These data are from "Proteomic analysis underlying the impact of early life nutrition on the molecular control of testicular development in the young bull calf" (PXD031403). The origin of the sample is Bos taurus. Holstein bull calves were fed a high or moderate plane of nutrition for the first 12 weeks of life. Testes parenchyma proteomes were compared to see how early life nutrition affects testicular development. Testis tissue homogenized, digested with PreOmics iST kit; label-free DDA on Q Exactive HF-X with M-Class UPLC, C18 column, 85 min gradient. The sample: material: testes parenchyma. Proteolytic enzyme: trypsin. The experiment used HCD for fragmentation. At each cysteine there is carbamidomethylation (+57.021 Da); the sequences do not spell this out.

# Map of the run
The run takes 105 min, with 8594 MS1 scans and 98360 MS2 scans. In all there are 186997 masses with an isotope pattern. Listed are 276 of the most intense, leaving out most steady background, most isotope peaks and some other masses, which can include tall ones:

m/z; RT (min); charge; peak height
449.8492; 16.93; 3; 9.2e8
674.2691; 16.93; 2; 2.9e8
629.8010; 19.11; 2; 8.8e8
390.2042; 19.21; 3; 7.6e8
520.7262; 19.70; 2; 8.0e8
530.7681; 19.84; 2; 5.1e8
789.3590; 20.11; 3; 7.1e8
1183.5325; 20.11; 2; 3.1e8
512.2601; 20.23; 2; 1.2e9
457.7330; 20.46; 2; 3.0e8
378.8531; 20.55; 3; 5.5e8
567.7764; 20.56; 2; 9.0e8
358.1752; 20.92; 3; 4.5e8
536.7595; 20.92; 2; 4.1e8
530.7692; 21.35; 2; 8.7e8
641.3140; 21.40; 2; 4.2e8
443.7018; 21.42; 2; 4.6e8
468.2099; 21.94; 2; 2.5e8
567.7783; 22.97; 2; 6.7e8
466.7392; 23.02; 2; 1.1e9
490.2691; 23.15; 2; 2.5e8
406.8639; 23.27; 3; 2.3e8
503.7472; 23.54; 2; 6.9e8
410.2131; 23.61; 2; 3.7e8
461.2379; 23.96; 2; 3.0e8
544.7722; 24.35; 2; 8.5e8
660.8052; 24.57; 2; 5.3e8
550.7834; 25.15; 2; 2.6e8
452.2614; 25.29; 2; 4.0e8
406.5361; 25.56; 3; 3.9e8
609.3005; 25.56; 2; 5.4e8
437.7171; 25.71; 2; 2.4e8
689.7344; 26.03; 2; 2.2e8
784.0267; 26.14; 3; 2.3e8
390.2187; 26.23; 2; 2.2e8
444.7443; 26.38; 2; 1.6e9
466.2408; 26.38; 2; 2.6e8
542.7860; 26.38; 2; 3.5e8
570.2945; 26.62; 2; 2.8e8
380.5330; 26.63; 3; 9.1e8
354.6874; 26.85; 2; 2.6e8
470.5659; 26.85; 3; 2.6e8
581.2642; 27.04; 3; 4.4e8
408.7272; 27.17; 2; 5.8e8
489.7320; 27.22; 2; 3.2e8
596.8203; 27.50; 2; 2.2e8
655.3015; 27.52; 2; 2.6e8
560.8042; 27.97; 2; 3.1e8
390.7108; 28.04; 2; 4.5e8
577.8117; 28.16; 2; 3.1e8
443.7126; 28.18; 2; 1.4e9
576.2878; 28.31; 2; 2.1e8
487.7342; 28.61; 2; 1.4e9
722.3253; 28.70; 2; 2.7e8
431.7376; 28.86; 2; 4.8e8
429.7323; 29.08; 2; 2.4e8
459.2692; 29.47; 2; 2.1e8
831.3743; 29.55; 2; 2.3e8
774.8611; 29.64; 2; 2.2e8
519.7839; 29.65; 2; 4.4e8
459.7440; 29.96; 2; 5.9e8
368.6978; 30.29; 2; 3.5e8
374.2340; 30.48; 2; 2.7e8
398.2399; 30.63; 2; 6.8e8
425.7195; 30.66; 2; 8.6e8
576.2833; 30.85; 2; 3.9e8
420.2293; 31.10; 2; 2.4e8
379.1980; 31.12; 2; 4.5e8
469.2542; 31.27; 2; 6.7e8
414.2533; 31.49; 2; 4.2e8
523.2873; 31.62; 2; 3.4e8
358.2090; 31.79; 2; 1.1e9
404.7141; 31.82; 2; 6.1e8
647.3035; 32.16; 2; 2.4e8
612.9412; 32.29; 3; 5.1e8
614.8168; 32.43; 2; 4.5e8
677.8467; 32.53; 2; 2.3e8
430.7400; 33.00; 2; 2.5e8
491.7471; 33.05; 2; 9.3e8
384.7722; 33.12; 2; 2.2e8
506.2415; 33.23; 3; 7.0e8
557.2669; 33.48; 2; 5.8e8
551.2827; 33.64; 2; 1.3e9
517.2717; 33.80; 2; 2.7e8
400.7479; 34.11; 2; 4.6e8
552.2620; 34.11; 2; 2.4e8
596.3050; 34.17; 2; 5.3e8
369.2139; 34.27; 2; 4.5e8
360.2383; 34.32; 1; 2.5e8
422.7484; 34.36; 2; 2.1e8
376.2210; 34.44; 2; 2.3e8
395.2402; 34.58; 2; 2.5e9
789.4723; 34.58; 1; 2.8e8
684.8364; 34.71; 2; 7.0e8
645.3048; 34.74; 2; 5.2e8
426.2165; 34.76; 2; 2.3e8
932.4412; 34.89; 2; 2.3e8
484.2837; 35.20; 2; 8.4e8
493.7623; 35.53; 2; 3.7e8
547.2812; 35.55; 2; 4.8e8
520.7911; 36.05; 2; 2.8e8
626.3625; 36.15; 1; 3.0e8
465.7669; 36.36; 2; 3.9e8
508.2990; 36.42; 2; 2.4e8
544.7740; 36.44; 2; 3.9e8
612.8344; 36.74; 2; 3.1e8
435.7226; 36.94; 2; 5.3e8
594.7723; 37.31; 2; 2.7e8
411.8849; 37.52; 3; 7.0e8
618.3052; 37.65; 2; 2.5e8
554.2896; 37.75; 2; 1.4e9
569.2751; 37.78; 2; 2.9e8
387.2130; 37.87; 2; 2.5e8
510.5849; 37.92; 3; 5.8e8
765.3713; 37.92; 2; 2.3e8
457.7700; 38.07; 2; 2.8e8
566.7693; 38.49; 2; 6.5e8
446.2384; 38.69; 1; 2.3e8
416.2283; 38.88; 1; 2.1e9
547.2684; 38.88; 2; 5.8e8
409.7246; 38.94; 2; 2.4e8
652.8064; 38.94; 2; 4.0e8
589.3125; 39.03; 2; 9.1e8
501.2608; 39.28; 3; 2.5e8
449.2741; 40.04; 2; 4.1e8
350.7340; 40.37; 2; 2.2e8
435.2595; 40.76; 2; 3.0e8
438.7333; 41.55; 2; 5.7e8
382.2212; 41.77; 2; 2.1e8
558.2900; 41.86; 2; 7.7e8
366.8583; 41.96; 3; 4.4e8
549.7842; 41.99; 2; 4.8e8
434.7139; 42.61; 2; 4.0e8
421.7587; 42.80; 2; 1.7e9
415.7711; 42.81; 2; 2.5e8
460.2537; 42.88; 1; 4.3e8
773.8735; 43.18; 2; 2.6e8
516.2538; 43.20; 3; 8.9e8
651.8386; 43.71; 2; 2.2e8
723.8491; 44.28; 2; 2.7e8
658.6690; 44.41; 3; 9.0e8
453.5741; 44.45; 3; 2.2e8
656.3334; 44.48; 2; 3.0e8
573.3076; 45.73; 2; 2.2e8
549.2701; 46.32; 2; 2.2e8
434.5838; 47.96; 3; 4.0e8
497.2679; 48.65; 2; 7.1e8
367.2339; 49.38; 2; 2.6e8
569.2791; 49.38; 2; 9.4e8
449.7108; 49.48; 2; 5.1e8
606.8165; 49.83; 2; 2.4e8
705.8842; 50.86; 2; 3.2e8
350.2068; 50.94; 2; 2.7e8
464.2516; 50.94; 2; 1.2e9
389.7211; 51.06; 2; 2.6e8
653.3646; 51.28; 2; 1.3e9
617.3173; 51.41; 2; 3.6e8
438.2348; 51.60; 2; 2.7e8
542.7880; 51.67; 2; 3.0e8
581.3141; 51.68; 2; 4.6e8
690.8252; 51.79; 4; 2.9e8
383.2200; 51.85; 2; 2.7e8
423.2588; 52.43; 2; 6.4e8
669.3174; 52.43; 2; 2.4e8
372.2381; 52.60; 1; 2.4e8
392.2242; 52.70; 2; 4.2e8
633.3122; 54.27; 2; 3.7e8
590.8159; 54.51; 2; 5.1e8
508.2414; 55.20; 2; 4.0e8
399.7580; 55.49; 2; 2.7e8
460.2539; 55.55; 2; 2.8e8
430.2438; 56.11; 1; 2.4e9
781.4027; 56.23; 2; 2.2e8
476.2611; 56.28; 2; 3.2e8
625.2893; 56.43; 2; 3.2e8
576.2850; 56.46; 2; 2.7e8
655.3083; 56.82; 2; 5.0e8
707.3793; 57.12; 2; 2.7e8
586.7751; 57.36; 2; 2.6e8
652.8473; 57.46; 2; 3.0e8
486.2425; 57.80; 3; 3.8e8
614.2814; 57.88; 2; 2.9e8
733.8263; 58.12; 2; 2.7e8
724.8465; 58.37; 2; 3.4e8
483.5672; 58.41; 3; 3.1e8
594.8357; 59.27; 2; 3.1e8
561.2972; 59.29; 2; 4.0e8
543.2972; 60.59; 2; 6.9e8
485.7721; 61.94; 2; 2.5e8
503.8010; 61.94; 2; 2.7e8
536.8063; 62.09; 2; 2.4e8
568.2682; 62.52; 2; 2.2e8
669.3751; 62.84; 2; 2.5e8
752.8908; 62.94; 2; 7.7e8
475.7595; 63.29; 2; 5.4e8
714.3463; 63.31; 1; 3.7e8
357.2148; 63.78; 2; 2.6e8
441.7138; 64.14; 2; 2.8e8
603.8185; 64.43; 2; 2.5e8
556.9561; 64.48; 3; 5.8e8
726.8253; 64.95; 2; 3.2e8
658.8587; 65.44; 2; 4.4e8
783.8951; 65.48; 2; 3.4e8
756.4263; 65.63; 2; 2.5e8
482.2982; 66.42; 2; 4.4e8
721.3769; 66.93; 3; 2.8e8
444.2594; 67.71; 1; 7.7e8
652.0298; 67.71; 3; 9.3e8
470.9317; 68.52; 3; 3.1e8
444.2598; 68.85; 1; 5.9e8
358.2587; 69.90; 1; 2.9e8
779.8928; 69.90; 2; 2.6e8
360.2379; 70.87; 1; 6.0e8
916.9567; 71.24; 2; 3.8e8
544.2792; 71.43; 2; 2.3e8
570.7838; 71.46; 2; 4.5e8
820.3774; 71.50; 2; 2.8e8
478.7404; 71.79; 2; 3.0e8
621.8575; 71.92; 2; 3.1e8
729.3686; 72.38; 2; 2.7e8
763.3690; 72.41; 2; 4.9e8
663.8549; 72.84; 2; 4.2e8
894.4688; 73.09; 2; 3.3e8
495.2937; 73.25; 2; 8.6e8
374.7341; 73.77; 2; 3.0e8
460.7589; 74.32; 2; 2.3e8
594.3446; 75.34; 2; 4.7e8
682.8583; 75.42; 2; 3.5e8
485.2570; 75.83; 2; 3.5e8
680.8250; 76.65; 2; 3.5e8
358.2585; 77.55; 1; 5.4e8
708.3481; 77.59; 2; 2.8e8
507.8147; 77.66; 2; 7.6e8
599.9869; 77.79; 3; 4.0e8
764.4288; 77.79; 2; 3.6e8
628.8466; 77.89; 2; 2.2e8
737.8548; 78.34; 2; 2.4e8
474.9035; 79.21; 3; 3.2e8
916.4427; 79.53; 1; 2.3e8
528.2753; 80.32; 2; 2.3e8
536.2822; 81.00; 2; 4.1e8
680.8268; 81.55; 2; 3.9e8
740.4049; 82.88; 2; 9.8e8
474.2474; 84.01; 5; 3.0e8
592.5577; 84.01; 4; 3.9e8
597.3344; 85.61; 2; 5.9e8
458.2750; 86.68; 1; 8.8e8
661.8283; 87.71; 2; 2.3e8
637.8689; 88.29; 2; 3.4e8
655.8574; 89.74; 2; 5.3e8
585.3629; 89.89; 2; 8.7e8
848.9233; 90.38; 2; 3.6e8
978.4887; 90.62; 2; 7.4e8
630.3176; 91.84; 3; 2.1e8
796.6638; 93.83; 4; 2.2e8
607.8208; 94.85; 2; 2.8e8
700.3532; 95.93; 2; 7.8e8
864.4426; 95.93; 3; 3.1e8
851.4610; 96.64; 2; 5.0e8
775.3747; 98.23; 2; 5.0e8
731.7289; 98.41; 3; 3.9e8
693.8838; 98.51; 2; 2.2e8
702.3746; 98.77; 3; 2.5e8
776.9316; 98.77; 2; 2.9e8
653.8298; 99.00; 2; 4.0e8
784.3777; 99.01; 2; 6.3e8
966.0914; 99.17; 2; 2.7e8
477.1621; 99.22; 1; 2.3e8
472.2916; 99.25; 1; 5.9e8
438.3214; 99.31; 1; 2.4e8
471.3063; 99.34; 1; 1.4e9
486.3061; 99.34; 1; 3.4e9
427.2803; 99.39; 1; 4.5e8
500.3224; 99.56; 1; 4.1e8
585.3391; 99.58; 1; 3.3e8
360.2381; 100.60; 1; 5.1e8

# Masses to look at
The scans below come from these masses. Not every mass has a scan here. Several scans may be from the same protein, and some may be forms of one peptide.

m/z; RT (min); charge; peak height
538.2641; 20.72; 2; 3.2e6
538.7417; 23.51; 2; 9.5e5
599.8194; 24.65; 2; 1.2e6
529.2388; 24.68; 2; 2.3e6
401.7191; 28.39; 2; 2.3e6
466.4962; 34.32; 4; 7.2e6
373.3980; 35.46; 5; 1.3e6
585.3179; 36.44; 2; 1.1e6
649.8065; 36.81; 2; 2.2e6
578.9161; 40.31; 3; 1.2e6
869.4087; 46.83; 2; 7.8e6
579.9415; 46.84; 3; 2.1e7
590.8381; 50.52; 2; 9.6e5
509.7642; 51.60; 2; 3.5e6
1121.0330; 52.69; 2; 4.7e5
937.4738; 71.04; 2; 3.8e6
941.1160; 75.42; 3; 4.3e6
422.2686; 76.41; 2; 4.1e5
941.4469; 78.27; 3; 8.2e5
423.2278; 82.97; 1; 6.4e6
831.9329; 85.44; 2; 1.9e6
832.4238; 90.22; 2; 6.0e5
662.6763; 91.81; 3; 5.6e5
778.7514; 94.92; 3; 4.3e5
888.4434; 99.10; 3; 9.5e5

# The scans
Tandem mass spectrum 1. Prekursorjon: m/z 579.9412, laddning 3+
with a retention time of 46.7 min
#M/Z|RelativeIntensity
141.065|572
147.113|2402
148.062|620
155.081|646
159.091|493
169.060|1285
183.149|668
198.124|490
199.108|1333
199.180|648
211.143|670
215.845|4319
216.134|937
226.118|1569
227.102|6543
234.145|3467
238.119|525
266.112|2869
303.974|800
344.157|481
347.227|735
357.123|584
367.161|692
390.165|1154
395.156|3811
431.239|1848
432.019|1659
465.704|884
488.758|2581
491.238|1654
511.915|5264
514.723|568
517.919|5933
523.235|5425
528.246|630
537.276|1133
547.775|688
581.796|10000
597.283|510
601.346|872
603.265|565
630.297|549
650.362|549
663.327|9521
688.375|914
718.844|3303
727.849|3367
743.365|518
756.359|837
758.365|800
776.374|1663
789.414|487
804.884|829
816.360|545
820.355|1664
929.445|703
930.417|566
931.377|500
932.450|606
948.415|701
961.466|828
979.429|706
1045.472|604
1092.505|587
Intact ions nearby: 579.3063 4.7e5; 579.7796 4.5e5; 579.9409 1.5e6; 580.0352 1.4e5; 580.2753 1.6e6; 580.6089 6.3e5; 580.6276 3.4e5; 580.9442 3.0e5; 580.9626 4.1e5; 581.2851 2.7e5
Suggested sequence: EGPEYWDRETQISK
Match confidence: very high, 99%
Source protein: MHC class I antigen (A0A7T8G3W5)
Peak annotations:
147.113: y1
155.081: int(GP)
159.091: immonium W
169.060: b2-18
199.108: int(PE-28)
216.134: y2-18
227.102: int(PE)
234.145: y2
266.112: b3-18
347.227: y3
390.165: int(PEY)
395.156: b4-18
431.239: y7^2+
488.758: y8^2+
517.919: y12^3+
581.796: y9^2+
663.327: y10^2+
718.844: y11-18^2+
727.849: y11^2+
776.374: y12^2+
804.884: y13^2+

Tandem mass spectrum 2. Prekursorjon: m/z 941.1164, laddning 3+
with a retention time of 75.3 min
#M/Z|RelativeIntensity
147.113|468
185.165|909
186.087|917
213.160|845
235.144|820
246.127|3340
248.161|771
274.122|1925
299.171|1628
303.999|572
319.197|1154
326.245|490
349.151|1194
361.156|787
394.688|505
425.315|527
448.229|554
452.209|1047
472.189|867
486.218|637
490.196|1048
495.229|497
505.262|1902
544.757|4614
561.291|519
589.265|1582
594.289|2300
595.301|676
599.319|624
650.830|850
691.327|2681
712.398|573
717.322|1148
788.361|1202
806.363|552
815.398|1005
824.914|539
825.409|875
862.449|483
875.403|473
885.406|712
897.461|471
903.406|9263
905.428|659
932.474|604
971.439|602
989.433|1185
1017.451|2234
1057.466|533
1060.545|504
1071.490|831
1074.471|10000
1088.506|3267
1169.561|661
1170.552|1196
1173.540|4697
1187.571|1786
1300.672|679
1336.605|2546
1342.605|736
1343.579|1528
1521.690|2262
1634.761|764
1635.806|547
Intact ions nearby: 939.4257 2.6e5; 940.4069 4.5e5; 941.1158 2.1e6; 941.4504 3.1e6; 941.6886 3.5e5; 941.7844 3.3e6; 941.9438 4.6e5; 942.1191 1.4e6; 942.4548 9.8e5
Suggested sequence: CISEVQASNVVLGQYVGNPDGEGEATK
Match confidence: very high, 99%
Source protein: Glucose-6-phosphate 1-dehydrogenase (G6PD, A0AAA9SCJ6)
Peak annotations:
147.113: y1
185.165: int(VL-28)
186.087: int(GQ)
213.160: int(VL)
246.127: a2
248.161: y2
274.122: b2
299.171: int(VQA)
319.197: y3
349.151: int(GQY)
361.156: b3
452.209: y9^2+
472.189: b4-18
490.196: b4
505.262: y5
589.265: b5
691.327: y7
717.322: b6
788.361: b7
806.363: y8
875.403: b8
885.406: y9-18
903.406: y9
971.439: b9-18
989.433: b9
1017.451: y10
1071.490: b10-17
1074.471: y11
1088.506: b10
1169.561: b11-18
1170.552: b11-17
1173.540: y12
1187.571: b11
1300.672: b12
1336.605: y13
1521.690: y15
1634.761: y16

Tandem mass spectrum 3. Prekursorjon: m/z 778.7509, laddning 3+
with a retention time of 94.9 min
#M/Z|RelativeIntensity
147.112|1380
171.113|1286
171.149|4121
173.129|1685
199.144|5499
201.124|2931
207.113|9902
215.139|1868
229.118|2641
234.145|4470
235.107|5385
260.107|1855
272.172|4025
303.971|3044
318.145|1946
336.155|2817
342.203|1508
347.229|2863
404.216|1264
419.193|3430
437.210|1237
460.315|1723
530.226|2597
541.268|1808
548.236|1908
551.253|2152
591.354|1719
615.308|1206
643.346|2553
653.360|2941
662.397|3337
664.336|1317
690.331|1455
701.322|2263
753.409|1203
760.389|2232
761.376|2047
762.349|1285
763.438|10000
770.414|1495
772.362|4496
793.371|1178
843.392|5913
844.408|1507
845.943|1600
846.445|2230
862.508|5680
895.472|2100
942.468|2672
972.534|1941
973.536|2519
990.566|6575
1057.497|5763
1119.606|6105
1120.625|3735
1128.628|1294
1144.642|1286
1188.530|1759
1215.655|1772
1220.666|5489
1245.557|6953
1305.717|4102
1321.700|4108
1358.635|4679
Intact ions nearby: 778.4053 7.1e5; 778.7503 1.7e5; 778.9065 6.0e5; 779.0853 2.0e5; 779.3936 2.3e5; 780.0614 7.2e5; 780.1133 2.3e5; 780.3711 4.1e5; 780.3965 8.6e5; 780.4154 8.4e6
Suggested sequence: GIMQLVGQAEPENVLLVHGEAK at M+2
Match confidence: high, 90%
Source protein: Integrator complex subunit 11 (INTS11, Q2YDM2)
Peak annotations:
147.112: y1
171.113: b2
201.124: y2-17
404.216: y4
541.268: y5
653.360: y12^2+
753.409: y14^2+
845.943: y16^2+
846.445: y16^2+ isotope
895.472: y17^2+
1305.717: y12

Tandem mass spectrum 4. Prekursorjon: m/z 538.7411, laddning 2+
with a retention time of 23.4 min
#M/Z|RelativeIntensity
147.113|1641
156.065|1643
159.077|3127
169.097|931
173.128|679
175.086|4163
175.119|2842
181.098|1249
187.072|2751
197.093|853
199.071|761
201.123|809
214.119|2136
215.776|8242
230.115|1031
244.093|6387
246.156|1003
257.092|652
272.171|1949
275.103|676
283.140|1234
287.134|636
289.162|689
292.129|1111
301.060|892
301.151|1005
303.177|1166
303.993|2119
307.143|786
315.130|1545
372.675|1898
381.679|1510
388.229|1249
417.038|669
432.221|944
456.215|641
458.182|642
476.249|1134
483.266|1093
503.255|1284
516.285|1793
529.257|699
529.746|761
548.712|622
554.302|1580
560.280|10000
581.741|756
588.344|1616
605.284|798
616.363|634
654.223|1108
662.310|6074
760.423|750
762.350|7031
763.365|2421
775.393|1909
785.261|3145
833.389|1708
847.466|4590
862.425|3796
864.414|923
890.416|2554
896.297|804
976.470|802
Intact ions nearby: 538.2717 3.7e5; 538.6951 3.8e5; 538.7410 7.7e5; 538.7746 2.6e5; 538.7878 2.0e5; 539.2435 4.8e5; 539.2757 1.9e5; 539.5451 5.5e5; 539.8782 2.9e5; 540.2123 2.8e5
Suggested sequence: DAGAW[Oxidation]GAEQR
Match confidence: high, 90%
Source protein: Galectin-1 (LGALS1, P11116)
Peak annotations:
159.077: a2
175.119: y1
187.072: b2
244.093: b3
287.134: a4
303.177: y2
315.130: b4
372.675: y6-18^2+
381.679: y6^2+
432.221: y3
503.255: y4
560.280: y5
762.350: y6
833.389: y7
890.416: y8

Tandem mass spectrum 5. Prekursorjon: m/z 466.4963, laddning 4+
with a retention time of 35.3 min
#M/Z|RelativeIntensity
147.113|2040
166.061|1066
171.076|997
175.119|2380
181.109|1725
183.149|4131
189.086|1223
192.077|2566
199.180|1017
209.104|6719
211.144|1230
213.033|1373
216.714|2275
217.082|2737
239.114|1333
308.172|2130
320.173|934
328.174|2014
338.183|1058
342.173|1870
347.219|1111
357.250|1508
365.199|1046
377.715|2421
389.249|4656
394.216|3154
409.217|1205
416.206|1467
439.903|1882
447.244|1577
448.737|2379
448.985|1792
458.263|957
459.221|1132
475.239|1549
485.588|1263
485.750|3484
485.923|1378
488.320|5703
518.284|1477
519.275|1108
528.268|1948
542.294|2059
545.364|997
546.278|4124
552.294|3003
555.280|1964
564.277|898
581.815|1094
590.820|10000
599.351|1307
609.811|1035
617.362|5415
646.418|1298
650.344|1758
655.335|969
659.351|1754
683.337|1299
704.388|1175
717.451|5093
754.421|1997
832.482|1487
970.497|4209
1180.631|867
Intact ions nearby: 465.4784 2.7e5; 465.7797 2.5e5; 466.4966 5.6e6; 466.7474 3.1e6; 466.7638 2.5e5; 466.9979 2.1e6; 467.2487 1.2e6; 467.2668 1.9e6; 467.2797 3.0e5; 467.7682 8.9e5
Suggested sequence: AHVTHHPISEHEVTLR
Match confidence: very high, 99%
Source protein: MHC class I antigen (A0A7T8G3W5)
Peak annotations:
175.119: y1
181.109: a2
183.149: int(PI-28)
189.086: int(SE-28)
209.104: b2
211.144: int(PI)
217.082: int(SE)
239.114: int(TH)
308.172: b3
320.173: int(HVT-18)
338.183: int(HVT)
342.173: b6^2+
377.715: y6^2+
389.249: y3
394.216: y10^3+
409.217: b4
416.206: b11^3+
439.903: y11^3+
447.244: b8^2+
448.737: y15^4+
448.985: y15^4+ isotope
459.221: b12^3+
475.239: int(HVTH)
485.588: y12^3+
485.750: y8^2+
485.923: y12^3+ isotope
488.320: y4
518.284: a5
519.275: y13^3+
528.268: b5-18
542.294: y9^2+
546.278: b5
552.294: y14^3+
555.280: b10^2+
564.277: int(PISEH)
581.815: y10-18^2+
590.820: y10^2+
599.351: y5-18
617.362: y5
650.344: y11-18^2+
659.351: y11^2+
683.337: b6
754.421: y6
970.497: y8
1180.631: y10

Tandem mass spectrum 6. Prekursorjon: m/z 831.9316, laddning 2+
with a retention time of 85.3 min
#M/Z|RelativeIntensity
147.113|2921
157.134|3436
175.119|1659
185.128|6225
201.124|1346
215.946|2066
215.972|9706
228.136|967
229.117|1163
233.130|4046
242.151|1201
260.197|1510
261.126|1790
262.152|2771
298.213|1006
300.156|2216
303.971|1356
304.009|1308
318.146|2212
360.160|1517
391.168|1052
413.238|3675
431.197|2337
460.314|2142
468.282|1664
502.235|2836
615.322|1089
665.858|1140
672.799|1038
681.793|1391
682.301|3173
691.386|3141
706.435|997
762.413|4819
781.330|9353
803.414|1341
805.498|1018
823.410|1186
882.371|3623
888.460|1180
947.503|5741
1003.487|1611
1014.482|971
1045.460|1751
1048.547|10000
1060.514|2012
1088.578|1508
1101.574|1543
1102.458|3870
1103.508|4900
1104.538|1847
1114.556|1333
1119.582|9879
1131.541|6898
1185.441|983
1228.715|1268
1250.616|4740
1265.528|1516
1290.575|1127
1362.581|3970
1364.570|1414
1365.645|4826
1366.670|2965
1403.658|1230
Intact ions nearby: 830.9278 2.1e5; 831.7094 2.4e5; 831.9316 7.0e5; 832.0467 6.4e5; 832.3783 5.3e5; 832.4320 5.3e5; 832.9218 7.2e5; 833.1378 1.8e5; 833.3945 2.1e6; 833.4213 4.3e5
Suggested sequence: LALDMATNAACASLLK
Match confidence: very high, 99%
Source protein: Osteoclast-stimulating factor 1 (OSTF1, Q8MJ50)
Peak annotations:
147.113: y1
157.134: a2
185.128: b2
260.197: y2
298.213: b3
300.156: int(ALD)
360.160: int(LDM)
413.238: b4
431.197: int(ALDM)
460.314: y4
615.322: b6
691.386: y6
762.413: y7
823.410: p-17^2+
947.503: y9
1048.547: y10
1101.574: y11-18
1119.582: y11
1250.616: y12
1290.575: b13
1365.645: y13
1403.658: b14
Probable second peptide in the scan: ELRDFNLDGAPYGYTPFCDSR, charge 3, m/z 831.71; its peaks: y1 175.119, y2 262.152, y6 781.330, b7 888.460, b8 1003.487, y9 1102.458, b10 1131.541, y10 1265.528, y11 1362.581

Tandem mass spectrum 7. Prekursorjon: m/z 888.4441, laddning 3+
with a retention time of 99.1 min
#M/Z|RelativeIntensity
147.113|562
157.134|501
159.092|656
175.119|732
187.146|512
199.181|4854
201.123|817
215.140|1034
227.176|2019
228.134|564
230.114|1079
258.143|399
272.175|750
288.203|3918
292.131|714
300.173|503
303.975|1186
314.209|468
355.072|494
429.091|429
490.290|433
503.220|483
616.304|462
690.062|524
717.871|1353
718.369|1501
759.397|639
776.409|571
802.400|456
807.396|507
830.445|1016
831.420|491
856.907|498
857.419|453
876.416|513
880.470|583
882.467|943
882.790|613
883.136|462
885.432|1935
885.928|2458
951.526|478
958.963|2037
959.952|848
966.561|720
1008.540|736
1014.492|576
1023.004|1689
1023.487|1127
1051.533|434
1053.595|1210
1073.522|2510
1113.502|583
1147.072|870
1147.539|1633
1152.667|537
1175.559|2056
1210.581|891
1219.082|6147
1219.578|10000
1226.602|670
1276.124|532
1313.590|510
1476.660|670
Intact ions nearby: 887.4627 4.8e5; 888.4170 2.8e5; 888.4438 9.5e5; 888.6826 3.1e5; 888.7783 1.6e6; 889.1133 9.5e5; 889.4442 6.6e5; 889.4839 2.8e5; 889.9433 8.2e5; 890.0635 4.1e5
Suggested sequence: LLSGFTQFGYDGRDYLALNEDLR
Match confidence: low, 50%
Runners-up: LLSGFTQFGYDGRDYIALNEDLR - low, 50%
Source protein: MHC class I antigen (A0A7T8G3W5)
Peak annotations (top candidate):
175.119: y1
199.181: a2
201.123: int(LS)
227.176: b2
228.134: int(LN)
230.114: int(TQ)
258.143: int(LSG)
288.203: y2
292.131: int(SGF)
314.209: b3
717.871: y12^2+
718.369: y12^2+ isotope
759.397: y6
830.445: y7
856.907: y14^2+
876.416: y15-18^2+
885.432: y15^2+
885.928: y15^2+ isotope
958.963: y16^2+
1014.492: y17-17^2+
1023.004: y17^2+
1073.522: y18^2+
1175.559: y20^2+
1210.581: y21-17^2+
1219.082: y21^2+
1219.578: y21^2+ isotope

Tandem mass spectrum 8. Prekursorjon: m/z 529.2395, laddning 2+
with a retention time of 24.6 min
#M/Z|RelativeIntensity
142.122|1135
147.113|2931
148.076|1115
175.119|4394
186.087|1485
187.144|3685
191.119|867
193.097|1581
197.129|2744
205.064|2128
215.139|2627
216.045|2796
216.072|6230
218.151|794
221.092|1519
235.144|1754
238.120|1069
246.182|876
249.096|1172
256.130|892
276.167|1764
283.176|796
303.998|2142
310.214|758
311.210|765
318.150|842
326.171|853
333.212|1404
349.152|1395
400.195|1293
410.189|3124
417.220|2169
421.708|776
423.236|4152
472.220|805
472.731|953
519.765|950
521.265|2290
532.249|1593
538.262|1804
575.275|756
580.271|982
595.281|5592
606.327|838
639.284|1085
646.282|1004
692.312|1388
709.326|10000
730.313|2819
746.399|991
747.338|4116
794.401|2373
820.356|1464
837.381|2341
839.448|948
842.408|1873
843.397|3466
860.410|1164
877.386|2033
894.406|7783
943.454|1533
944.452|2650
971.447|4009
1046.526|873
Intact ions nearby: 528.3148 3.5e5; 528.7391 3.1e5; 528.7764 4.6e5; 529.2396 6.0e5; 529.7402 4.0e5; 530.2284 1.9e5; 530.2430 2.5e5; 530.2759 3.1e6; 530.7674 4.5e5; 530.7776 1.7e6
Suggested sequence: YGQNGDFTR
Match confidence: very high, 99%
Source protein: Signal recognition particle subunit SRP72 (SRP72, E1BB38)
Peak annotations:
175.119: y1
193.097: a2
221.092: b2
276.167: y2
349.152: b3
410.189: y7-18^2+
423.236: y3
538.262: y4
595.281: y5
709.326: y6
820.356: y7-17
837.381: y7
877.386: y8-17
894.406: y8

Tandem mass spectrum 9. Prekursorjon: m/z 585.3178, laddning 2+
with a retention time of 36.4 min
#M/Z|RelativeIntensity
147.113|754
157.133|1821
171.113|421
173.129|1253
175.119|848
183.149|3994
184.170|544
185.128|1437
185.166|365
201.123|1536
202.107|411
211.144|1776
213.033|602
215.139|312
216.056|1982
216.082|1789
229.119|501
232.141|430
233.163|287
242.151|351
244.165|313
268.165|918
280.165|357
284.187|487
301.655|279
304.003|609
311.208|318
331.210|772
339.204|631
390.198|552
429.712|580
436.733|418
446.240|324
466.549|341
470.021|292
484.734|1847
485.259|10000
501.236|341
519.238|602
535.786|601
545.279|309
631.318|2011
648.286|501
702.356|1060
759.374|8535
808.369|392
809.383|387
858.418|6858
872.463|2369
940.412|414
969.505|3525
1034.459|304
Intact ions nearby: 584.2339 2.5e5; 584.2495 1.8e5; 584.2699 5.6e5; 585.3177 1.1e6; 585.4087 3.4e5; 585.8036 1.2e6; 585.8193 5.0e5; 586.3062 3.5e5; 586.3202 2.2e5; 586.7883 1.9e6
Suggested sequence: VTPLGAGQDVGR
Match confidence: very high, 99%
Source protein: Integrator complex subunit 11 (INTS11, Q2YDM2)
Peak annotations:
171.113: int(LG)
173.129: a2
175.119: y1
183.149: int(PL-28)
201.123: b2
211.144: int(PL)
232.141: y2
242.151: int(LGA)
268.165: int(PLG)
280.165: b3-18
331.210: y3
339.204: int(PLGA)
436.733: y9^2+
446.240: y4
485.259: y10^2+
535.786: y11^2+
631.318: y6
702.356: y7
759.374: y8
872.463: y9
969.505: y10
Probable second peptide in the scan: ALQPLEEGEGK, charge 2, m/z 585.80; its peaks: y1 147.113, b2 185.128, y4 390.198, y5 519.238, y6 648.286, y8 858.418

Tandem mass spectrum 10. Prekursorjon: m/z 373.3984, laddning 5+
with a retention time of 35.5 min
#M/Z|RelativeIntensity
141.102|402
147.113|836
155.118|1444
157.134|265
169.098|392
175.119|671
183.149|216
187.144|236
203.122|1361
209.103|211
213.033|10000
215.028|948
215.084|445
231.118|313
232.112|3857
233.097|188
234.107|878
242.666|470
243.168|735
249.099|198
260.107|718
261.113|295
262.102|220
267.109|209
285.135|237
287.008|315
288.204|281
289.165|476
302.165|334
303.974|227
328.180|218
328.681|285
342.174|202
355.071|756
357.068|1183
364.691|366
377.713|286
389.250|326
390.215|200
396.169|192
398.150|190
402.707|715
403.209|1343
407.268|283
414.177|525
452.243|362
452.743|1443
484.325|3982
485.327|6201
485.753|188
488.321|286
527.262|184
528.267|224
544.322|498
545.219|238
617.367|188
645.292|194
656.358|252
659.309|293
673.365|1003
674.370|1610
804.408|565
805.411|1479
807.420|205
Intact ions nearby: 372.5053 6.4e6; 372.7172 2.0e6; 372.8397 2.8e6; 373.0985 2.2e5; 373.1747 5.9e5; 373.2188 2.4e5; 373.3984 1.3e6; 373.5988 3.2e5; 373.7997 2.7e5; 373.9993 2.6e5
The same neutral mass as scan 5, in a different charge state and at about the same time. Recurring here: that scan's b2, b6^2+, y1, y3, y4, y5, y6^2+ and y8^2+.
Suggested sequence: AHVTHHPISEHEVTLR
Match confidence: high, 90%
Source protein: MHC class I antigen (A0A7T8G3W5)
Peak annotations:
175.119: y1
209.103: b2
288.204: y2
342.174: b6^2+
377.713: y6^2+
389.250: y3
485.753: y8^2+
488.321: y4
528.267: b5-18
617.367: y5

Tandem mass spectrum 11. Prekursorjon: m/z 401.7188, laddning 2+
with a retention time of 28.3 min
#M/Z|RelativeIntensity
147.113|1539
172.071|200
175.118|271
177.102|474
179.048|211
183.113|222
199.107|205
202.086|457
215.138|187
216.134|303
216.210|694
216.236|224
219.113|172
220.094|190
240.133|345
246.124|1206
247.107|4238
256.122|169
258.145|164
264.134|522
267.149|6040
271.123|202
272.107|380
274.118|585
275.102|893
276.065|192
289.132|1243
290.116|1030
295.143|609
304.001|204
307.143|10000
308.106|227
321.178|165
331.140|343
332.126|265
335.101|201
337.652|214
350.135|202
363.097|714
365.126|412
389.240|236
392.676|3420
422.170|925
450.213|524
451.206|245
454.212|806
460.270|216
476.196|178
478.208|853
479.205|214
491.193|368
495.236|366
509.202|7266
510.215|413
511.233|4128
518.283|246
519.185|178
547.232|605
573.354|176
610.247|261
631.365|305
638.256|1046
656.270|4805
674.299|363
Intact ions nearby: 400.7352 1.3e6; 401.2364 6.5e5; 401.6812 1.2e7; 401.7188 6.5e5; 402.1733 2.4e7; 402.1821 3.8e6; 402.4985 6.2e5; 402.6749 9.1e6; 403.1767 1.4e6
Suggested sequence: GNLELEK
Match confidence: high, 90%
Source protein: Intersectin-1 (ITSN1, A0A3Q1LQU1)
Peak annotations:
147.113: y1
172.071: b2
258.145: y2-18
267.149: b3-18
389.240: y3
518.283: y4
631.365: y5

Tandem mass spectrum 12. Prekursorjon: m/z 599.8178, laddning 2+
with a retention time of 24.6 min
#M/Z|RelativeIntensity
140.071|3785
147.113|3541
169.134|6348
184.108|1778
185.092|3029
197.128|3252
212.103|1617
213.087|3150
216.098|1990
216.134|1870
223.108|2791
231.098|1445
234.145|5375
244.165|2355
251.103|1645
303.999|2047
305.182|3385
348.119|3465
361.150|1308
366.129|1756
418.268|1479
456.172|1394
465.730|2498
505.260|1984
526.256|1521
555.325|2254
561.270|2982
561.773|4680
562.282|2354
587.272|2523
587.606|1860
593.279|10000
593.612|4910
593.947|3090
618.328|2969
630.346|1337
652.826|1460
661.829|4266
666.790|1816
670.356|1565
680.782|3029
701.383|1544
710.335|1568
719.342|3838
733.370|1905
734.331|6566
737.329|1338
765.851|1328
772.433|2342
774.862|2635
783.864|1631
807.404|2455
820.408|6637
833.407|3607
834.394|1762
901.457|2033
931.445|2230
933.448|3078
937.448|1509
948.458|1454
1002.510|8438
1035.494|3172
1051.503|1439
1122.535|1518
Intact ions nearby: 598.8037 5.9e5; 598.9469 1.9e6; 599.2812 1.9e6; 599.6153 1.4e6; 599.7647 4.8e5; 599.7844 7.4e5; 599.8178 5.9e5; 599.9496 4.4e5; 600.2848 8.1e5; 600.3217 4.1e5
Suggested sequence: PVTEAASTPTPK
Match confidence: very high, 99%
Source protein: Intersectin-1 (ITSN1, A0A3Q1LQU1)
Peak annotations:
147.113: y1
169.134: a2
197.128: b2
244.165: y2
630.346: y6
701.383: y7
901.457: y9
1002.510: y10

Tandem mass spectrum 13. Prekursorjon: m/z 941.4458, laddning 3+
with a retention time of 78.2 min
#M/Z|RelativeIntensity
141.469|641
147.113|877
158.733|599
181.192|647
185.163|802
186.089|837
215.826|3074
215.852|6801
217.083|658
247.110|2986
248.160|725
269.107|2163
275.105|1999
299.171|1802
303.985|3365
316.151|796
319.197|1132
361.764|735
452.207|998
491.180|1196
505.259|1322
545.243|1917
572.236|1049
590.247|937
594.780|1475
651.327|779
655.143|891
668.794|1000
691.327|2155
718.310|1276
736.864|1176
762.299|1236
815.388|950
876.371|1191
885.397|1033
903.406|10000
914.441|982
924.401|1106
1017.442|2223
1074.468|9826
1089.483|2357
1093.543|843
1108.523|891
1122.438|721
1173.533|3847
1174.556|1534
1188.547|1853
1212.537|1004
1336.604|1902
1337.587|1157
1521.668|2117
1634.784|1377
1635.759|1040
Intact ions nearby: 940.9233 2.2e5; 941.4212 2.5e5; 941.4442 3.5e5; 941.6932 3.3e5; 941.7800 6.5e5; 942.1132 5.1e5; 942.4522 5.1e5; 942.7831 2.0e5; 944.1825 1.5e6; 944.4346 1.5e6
Suggested sequence: no confident match

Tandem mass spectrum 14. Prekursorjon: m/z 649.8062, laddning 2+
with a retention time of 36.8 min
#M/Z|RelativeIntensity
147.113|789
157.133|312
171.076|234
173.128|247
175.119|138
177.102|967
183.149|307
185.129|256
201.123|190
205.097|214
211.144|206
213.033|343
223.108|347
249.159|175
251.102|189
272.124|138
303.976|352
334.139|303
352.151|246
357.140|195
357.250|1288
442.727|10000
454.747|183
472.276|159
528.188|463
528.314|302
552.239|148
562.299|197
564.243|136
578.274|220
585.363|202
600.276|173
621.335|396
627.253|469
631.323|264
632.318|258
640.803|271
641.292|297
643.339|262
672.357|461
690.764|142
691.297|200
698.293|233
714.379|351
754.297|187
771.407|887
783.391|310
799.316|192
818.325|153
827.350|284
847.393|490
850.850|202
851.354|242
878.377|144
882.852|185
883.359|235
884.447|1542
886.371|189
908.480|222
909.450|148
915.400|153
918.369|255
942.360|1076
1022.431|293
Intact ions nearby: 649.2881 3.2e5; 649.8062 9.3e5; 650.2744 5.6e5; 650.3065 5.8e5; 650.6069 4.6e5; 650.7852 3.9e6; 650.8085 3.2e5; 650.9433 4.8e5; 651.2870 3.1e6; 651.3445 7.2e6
Suggested sequence: [Acetyl]-TSCHVAEDPIK
Match confidence: very high, 99%
Source protein: Aspartoacylase (ASPA, P46446)
Peak annotations:
147.113: y1
357.250: y3
454.747: y8^2+
472.276: y4
528.188: b4
578.274: y10^2+
627.253: b5
640.803: p-18^2+
641.292: p-17^2+
672.357: y6
698.293: b6
908.480: y8
942.360: b8

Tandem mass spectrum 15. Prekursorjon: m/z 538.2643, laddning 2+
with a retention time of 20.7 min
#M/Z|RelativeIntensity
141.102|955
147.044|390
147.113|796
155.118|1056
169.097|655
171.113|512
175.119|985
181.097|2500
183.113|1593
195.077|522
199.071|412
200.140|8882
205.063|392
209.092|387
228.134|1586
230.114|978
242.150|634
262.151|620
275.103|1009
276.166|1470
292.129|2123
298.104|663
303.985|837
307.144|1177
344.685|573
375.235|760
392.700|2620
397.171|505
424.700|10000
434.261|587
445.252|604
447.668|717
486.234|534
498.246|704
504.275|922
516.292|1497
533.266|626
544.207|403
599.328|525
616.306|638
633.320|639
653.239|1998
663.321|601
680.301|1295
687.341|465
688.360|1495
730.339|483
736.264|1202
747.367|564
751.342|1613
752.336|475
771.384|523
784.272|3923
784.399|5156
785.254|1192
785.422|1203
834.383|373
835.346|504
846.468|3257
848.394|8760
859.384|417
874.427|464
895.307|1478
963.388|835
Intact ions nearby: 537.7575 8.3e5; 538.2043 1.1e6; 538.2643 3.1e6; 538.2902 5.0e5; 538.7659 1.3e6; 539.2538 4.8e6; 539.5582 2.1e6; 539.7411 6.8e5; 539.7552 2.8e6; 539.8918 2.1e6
Suggested sequence: NLPAM[Oxidation]QETR
Match confidence: very high, 99%
Source protein: Glucose-6-phosphate 1-dehydrogenase (G6PD, A0AAA9SCJ6)
Peak annotations:
175.119: y1
200.140: a2
228.134: b2
276.166: y2
392.700: y7-64^2+
424.700: y7^2+
533.266: y4
616.306: y5-64
680.301: y5
687.341: y6-64
751.342: y6
784.399: y7-64
848.394: y7

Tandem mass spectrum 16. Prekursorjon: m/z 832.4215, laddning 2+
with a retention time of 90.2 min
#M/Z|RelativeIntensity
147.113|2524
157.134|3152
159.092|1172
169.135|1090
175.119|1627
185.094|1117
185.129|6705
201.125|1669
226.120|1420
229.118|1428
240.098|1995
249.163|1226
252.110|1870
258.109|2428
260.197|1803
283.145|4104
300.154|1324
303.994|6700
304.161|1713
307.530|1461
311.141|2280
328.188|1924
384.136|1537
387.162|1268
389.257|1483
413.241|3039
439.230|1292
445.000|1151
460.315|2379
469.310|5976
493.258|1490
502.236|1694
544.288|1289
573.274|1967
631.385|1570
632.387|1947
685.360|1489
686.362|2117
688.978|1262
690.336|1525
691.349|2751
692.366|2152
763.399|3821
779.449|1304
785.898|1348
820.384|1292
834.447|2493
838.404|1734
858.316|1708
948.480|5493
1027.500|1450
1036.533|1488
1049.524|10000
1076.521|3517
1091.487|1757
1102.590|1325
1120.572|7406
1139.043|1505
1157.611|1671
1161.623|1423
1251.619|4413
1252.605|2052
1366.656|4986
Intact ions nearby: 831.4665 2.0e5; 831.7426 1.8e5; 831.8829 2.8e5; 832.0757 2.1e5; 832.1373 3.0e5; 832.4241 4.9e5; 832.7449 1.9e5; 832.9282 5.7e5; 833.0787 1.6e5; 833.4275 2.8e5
Suggested sequence: no confident match

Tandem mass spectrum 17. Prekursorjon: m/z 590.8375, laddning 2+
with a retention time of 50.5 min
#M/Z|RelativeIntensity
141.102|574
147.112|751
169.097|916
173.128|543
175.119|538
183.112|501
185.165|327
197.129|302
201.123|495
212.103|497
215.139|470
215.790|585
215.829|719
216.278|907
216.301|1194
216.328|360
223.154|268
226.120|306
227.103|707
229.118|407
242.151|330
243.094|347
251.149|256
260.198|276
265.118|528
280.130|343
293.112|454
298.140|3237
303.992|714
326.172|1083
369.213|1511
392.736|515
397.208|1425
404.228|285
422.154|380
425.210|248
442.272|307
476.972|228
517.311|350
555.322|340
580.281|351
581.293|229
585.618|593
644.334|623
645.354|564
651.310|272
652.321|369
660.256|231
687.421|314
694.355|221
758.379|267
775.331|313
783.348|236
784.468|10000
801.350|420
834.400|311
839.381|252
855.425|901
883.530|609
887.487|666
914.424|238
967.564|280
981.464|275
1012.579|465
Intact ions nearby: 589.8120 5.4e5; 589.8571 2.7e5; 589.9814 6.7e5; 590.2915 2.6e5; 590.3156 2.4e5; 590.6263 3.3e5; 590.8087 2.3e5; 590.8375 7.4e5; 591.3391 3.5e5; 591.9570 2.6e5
Suggested sequence: APEVPGAVVVSR
Match confidence: very high, 99%
Source protein: Stabilin 1 (STAB1, A0AAA9S6P2)
Peak annotations:
141.102: a2
169.097: b2
175.119: y1
197.129: int(VP)
201.123: int(EV-28)
226.120: int(PGA)
227.103: int(PE)
229.118: int(EV)
280.130: b3-18
298.140: b3
326.172: int(PEV)
369.213: a4
392.736: y8^2+
397.208: b4
442.272: y9^2+
555.322: y11^2+
687.421: y7
784.468: y8
883.530: y9
1012.579: y10

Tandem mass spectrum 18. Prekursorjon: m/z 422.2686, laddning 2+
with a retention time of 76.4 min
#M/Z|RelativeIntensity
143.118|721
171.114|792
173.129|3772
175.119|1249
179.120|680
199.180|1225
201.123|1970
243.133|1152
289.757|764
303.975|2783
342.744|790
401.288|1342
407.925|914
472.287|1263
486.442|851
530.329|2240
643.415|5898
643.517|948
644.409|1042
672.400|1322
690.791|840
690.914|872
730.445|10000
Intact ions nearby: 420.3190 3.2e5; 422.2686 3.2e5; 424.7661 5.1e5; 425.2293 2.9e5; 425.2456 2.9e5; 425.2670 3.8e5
Suggested sequence: ISLELLR
Match confidence: high, 95%
Source protein: Stabilin 1 (STAB1, A0AAA9S6P2)
Peak annotations:
173.129: a2
175.119: y1
201.123: b2
243.133: int(LE)
401.288: y3
530.329: y4
643.415: y5
730.445: y6

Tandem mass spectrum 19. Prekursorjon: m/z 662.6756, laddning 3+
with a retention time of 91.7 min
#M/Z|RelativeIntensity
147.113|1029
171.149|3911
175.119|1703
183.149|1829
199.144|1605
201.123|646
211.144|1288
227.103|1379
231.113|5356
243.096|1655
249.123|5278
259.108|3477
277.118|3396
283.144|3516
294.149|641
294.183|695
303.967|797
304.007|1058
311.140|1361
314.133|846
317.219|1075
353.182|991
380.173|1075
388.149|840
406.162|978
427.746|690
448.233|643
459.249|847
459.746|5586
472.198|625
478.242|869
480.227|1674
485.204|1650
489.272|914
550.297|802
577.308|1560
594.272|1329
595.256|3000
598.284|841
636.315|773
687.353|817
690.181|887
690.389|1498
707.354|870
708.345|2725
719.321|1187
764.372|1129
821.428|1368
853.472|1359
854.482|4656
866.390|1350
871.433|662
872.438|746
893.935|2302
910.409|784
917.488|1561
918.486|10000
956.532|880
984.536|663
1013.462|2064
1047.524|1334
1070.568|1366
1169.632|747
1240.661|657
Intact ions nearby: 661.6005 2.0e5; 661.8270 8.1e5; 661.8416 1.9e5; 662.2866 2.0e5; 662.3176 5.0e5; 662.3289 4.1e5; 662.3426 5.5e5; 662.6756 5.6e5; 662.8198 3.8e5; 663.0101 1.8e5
Suggested sequence: VVSSDQEAVNGVLHFIDR at M+1
Match confidence: high, 90%
Source protein: Stabilin 1 (STAB1, A0AAA9S6P2)
Peak annotations:
171.149: a2
175.119: y1
199.144: b2
550.297: y4
598.284: b6-18
687.353: y5
893.935: y16^2+
956.532: y8
1070.568: y9
1169.632: y10
1240.661: y11

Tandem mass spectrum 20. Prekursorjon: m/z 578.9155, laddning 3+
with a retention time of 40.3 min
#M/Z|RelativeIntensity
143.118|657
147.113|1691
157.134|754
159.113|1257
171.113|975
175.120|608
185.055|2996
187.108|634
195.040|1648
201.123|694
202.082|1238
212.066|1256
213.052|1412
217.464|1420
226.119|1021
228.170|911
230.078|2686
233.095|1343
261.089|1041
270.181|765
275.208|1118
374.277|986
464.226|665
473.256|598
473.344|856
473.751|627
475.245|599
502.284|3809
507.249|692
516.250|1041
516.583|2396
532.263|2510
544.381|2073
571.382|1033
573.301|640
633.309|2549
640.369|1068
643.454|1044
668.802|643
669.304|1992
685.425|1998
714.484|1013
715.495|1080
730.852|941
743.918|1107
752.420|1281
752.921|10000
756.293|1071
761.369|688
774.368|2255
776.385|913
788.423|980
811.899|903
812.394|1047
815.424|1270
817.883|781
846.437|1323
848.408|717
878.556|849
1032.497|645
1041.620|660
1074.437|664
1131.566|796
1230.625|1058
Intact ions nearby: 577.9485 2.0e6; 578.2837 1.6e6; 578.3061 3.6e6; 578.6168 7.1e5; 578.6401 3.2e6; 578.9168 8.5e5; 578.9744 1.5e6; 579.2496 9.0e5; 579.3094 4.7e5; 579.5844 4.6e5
Suggested sequence: N[Deamidated]IHETCMSQTGWNR
Match confidence: high, 85%
Source protein: Glucose-6-phosphate 1-dehydrogenase (G6PD, A0AAA9SCJ6)
Peak annotations:
175.120: y1
201.123: a2
475.245: y3
532.263: y4
633.309: y5
756.293: b6
761.369: y6
848.408: y7

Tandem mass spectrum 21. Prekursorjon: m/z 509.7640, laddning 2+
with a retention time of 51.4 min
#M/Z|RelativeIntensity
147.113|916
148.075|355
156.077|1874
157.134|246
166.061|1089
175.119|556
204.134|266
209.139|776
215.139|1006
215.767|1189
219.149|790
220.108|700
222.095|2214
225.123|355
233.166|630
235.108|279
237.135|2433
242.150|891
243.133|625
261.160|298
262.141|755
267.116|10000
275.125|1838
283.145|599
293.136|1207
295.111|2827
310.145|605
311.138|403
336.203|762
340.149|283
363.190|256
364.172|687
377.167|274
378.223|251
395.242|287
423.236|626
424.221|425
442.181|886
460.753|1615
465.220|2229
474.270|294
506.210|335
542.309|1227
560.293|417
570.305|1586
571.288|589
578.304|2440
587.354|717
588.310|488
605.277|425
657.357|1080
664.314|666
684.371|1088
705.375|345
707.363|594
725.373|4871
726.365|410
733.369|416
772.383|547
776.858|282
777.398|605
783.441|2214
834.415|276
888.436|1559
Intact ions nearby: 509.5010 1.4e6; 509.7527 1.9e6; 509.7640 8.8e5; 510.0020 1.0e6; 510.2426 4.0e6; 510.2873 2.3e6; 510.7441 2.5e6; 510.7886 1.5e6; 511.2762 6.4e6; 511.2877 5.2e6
Suggested sequence: VFDPENLGK
Match confidence: high, 90%
Source protein: Aspartoacylase (ASPA, P46446)
Peak annotations:
147.113: y1
204.134: y2
219.149: a2
657.357: y6
772.383: y7
Probable second peptide in the scan: VHVIFNYK, charge 2, m/z 510.29; its peaks: b2 237.135, b3 336.203, y3 424.221, y4 571.288, y5 684.371, y6 783.441

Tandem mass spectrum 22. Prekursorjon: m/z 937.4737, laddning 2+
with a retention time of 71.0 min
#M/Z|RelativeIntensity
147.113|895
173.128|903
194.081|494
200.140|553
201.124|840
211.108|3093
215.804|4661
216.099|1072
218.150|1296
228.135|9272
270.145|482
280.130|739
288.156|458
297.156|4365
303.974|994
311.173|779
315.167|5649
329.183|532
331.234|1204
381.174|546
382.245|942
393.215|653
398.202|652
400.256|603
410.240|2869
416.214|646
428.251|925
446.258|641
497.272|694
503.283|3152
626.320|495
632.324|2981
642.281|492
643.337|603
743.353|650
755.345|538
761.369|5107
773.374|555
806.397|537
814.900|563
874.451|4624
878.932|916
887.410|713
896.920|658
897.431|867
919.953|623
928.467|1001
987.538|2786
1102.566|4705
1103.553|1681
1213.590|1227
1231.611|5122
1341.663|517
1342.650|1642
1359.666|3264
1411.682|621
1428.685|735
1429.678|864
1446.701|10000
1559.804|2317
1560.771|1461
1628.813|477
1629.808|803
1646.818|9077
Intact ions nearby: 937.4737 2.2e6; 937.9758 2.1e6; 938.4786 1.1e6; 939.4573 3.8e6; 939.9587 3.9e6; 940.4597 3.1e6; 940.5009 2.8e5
Suggested sequence: VQSLSQEDLLEEGDLAK
Match confidence: very high, 99%
Source protein: Glucose-6-phosphate 1-dehydrogenase (G6PD, A0AAA9SCJ6)
Peak annotations:
147.113: y1
200.140: a2
201.124: y2-17
211.108: b2-17
216.099: int(QS)
218.150: y2
228.135: b2
270.145: int(SLS-18)
288.156: int(SLS)
297.156: b3-18
311.173: int(QSL-18)
315.167: b3
329.183: int(QSL)
331.234: y3
400.256: a4
410.240: b4-18
416.214: int(QSLS)
428.251: b4
446.258: y4
497.272: b5-18
503.283: y5
626.320: b6-17
632.324: y6
643.337: b6
743.353: y7-18
761.369: y7
814.900: y15-18^2+
874.451: y8
878.932: y16-18^2+
887.410: b8
928.467: p-18^2+
987.538: y9
1102.566: y10
1213.590: y11-18
1231.611: y11
1341.663: y12-18
1342.650: y12-17
1359.666: y12
1428.685: b13
1429.678: y13-17
1446.701: y13
1628.813: y15-18
1629.808: y15-18 isotope
1646.818: y15

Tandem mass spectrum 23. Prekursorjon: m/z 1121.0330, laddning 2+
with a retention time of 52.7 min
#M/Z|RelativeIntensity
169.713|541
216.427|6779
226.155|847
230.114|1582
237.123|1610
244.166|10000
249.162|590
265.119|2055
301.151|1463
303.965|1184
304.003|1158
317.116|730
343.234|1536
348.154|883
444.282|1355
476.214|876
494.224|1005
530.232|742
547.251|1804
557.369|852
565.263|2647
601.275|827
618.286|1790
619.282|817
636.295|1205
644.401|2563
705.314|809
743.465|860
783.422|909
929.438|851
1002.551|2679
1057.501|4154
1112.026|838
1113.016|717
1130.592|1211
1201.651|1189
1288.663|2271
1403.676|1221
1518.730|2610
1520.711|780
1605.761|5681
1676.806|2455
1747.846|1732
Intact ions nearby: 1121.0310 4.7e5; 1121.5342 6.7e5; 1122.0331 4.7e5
Suggested sequence: TYTQAASN[Deamidated]DSAQGSDVSLTVPK
Match confidence: high, 95%
Source protein: MHC class I antigen (A0A7T8G3W5)
Peak annotations:
226.155: y2-18
230.114: int(TQ)
237.123: a2
244.166: y2
265.119: b2
301.151: int(TQA)
343.234: y3
348.154: b3-18
444.282: y4
476.214: b4-18
494.224: b4
547.251: b5-18
557.369: y5
565.263: b5
618.286: b6-18
619.282: b6-17
636.295: b6
644.401: y6
705.314: b7-18
743.465: y7
929.438: y19-18^2+
1002.551: y10
1112.026: p-18^2+
1130.592: y11
1201.651: y12
1288.663: y13
1403.676: y14
1518.730: y15
1605.761: y16
1676.806: y17
1747.846: y18

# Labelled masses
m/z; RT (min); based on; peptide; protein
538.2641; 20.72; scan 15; NLPAM[Oxidation]QETR; G6PD
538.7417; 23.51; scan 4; DAGAW[Oxidation]GAEQR; LGALS1
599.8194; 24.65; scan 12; PVTEAASTPTPK; ITSN1
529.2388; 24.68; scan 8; YGQNGDFTR; SRP72
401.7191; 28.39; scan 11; GNLELEK; ITSN1
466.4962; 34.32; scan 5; AHVTHHPISEHEVTLR; MHC class I antigen (A0A7T8G3W5)
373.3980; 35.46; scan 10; AHVTHHPISEHEVTLR; MHC class I antigen (A0A7T8G3W5)
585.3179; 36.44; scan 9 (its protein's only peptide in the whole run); VTPLGAGQDVGR; INTS11 (rests on one peptide)
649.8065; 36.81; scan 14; [Acetyl]-TSCHVAEDPIK; ASPA
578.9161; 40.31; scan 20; N[Deamidated]IHETCMSQTGWNR; G6PD
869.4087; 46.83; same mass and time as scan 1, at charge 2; EGPEYWDRETQISK; MHC class I antigen (A0A7T8G3W5)
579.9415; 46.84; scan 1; EGPEYWDRETQISK; MHC class I antigen (A0A7T8G3W5)
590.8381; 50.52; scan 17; APEVPGAVVVSR; STAB1
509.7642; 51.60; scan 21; VFDPENLGK; ASPA
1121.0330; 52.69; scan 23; TYTQAASN[Deamidated]DSAQGSDVSLTVPK; MHC class I antigen (A0A7T8G3W5)
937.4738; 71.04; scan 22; VQSLSQEDLLEEGDLAK; G6PD
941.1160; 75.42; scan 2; CISEVQASNVVLGQYVGNPDGEGEATK; G6PD
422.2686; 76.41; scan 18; ISLELLR; STAB1
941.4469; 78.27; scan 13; unknown; -
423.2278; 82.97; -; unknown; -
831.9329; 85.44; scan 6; LALDMATNAACASLLK; OSTF1
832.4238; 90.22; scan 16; unknown; -
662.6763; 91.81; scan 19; VVSSDQEAVNGVLHFIDR at M+1; STAB1
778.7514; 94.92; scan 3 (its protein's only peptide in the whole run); GIMQLVGQAEPENVLLVHGEAK at M+2; INTS11 (rests on one peptide)
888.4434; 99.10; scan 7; LLSGFTQFGYDGRDYLALNEDLR (I or L uncertain); MHC class I antigen (A0A7T8G3W5)

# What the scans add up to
- Scans 1, 5, 7, 10 and 23: 4 peptides of MHC class I antigen (A0A7T8G3W5). These scans cover residues 76-89, 130-152, 208-223 and 336-357 of its 357 residues.
- Scans 2, 15, 20 and 22: 4 peptides of Glucose-6-phosphate 1-dehydrogenase (G6PD, A0AAA9SCJ6). These scans cover residues 90-115, 223-236 and 364-390 of its 585 residues.
- Scans 3 and 9: 2 peptides of Integrator complex subunit 11 (INTS11, Q2YDM2). These scans cover residues 6-17 and 397-418 of its 599 residues.
- Scans 11 and 12: 2 peptides of Intersectin-1 (ITSN1, A0A3Q1LQU1). These scans cover residues 361-367 and 815-826 of its 1721 residues.
- Scans 14 and 21: 2 peptides of Aspartoacylase (ASPA, P46446). These scans cover residues 2-12 and 72-80 of its 313 residues.
- Scans 17, 18 and 19: 3 peptides of Stabilin 1 (STAB1, A0AAA9S6P2). These scans cover residues 1622-1628, 1726-1743 and 2465-2476 of its 2608 residues.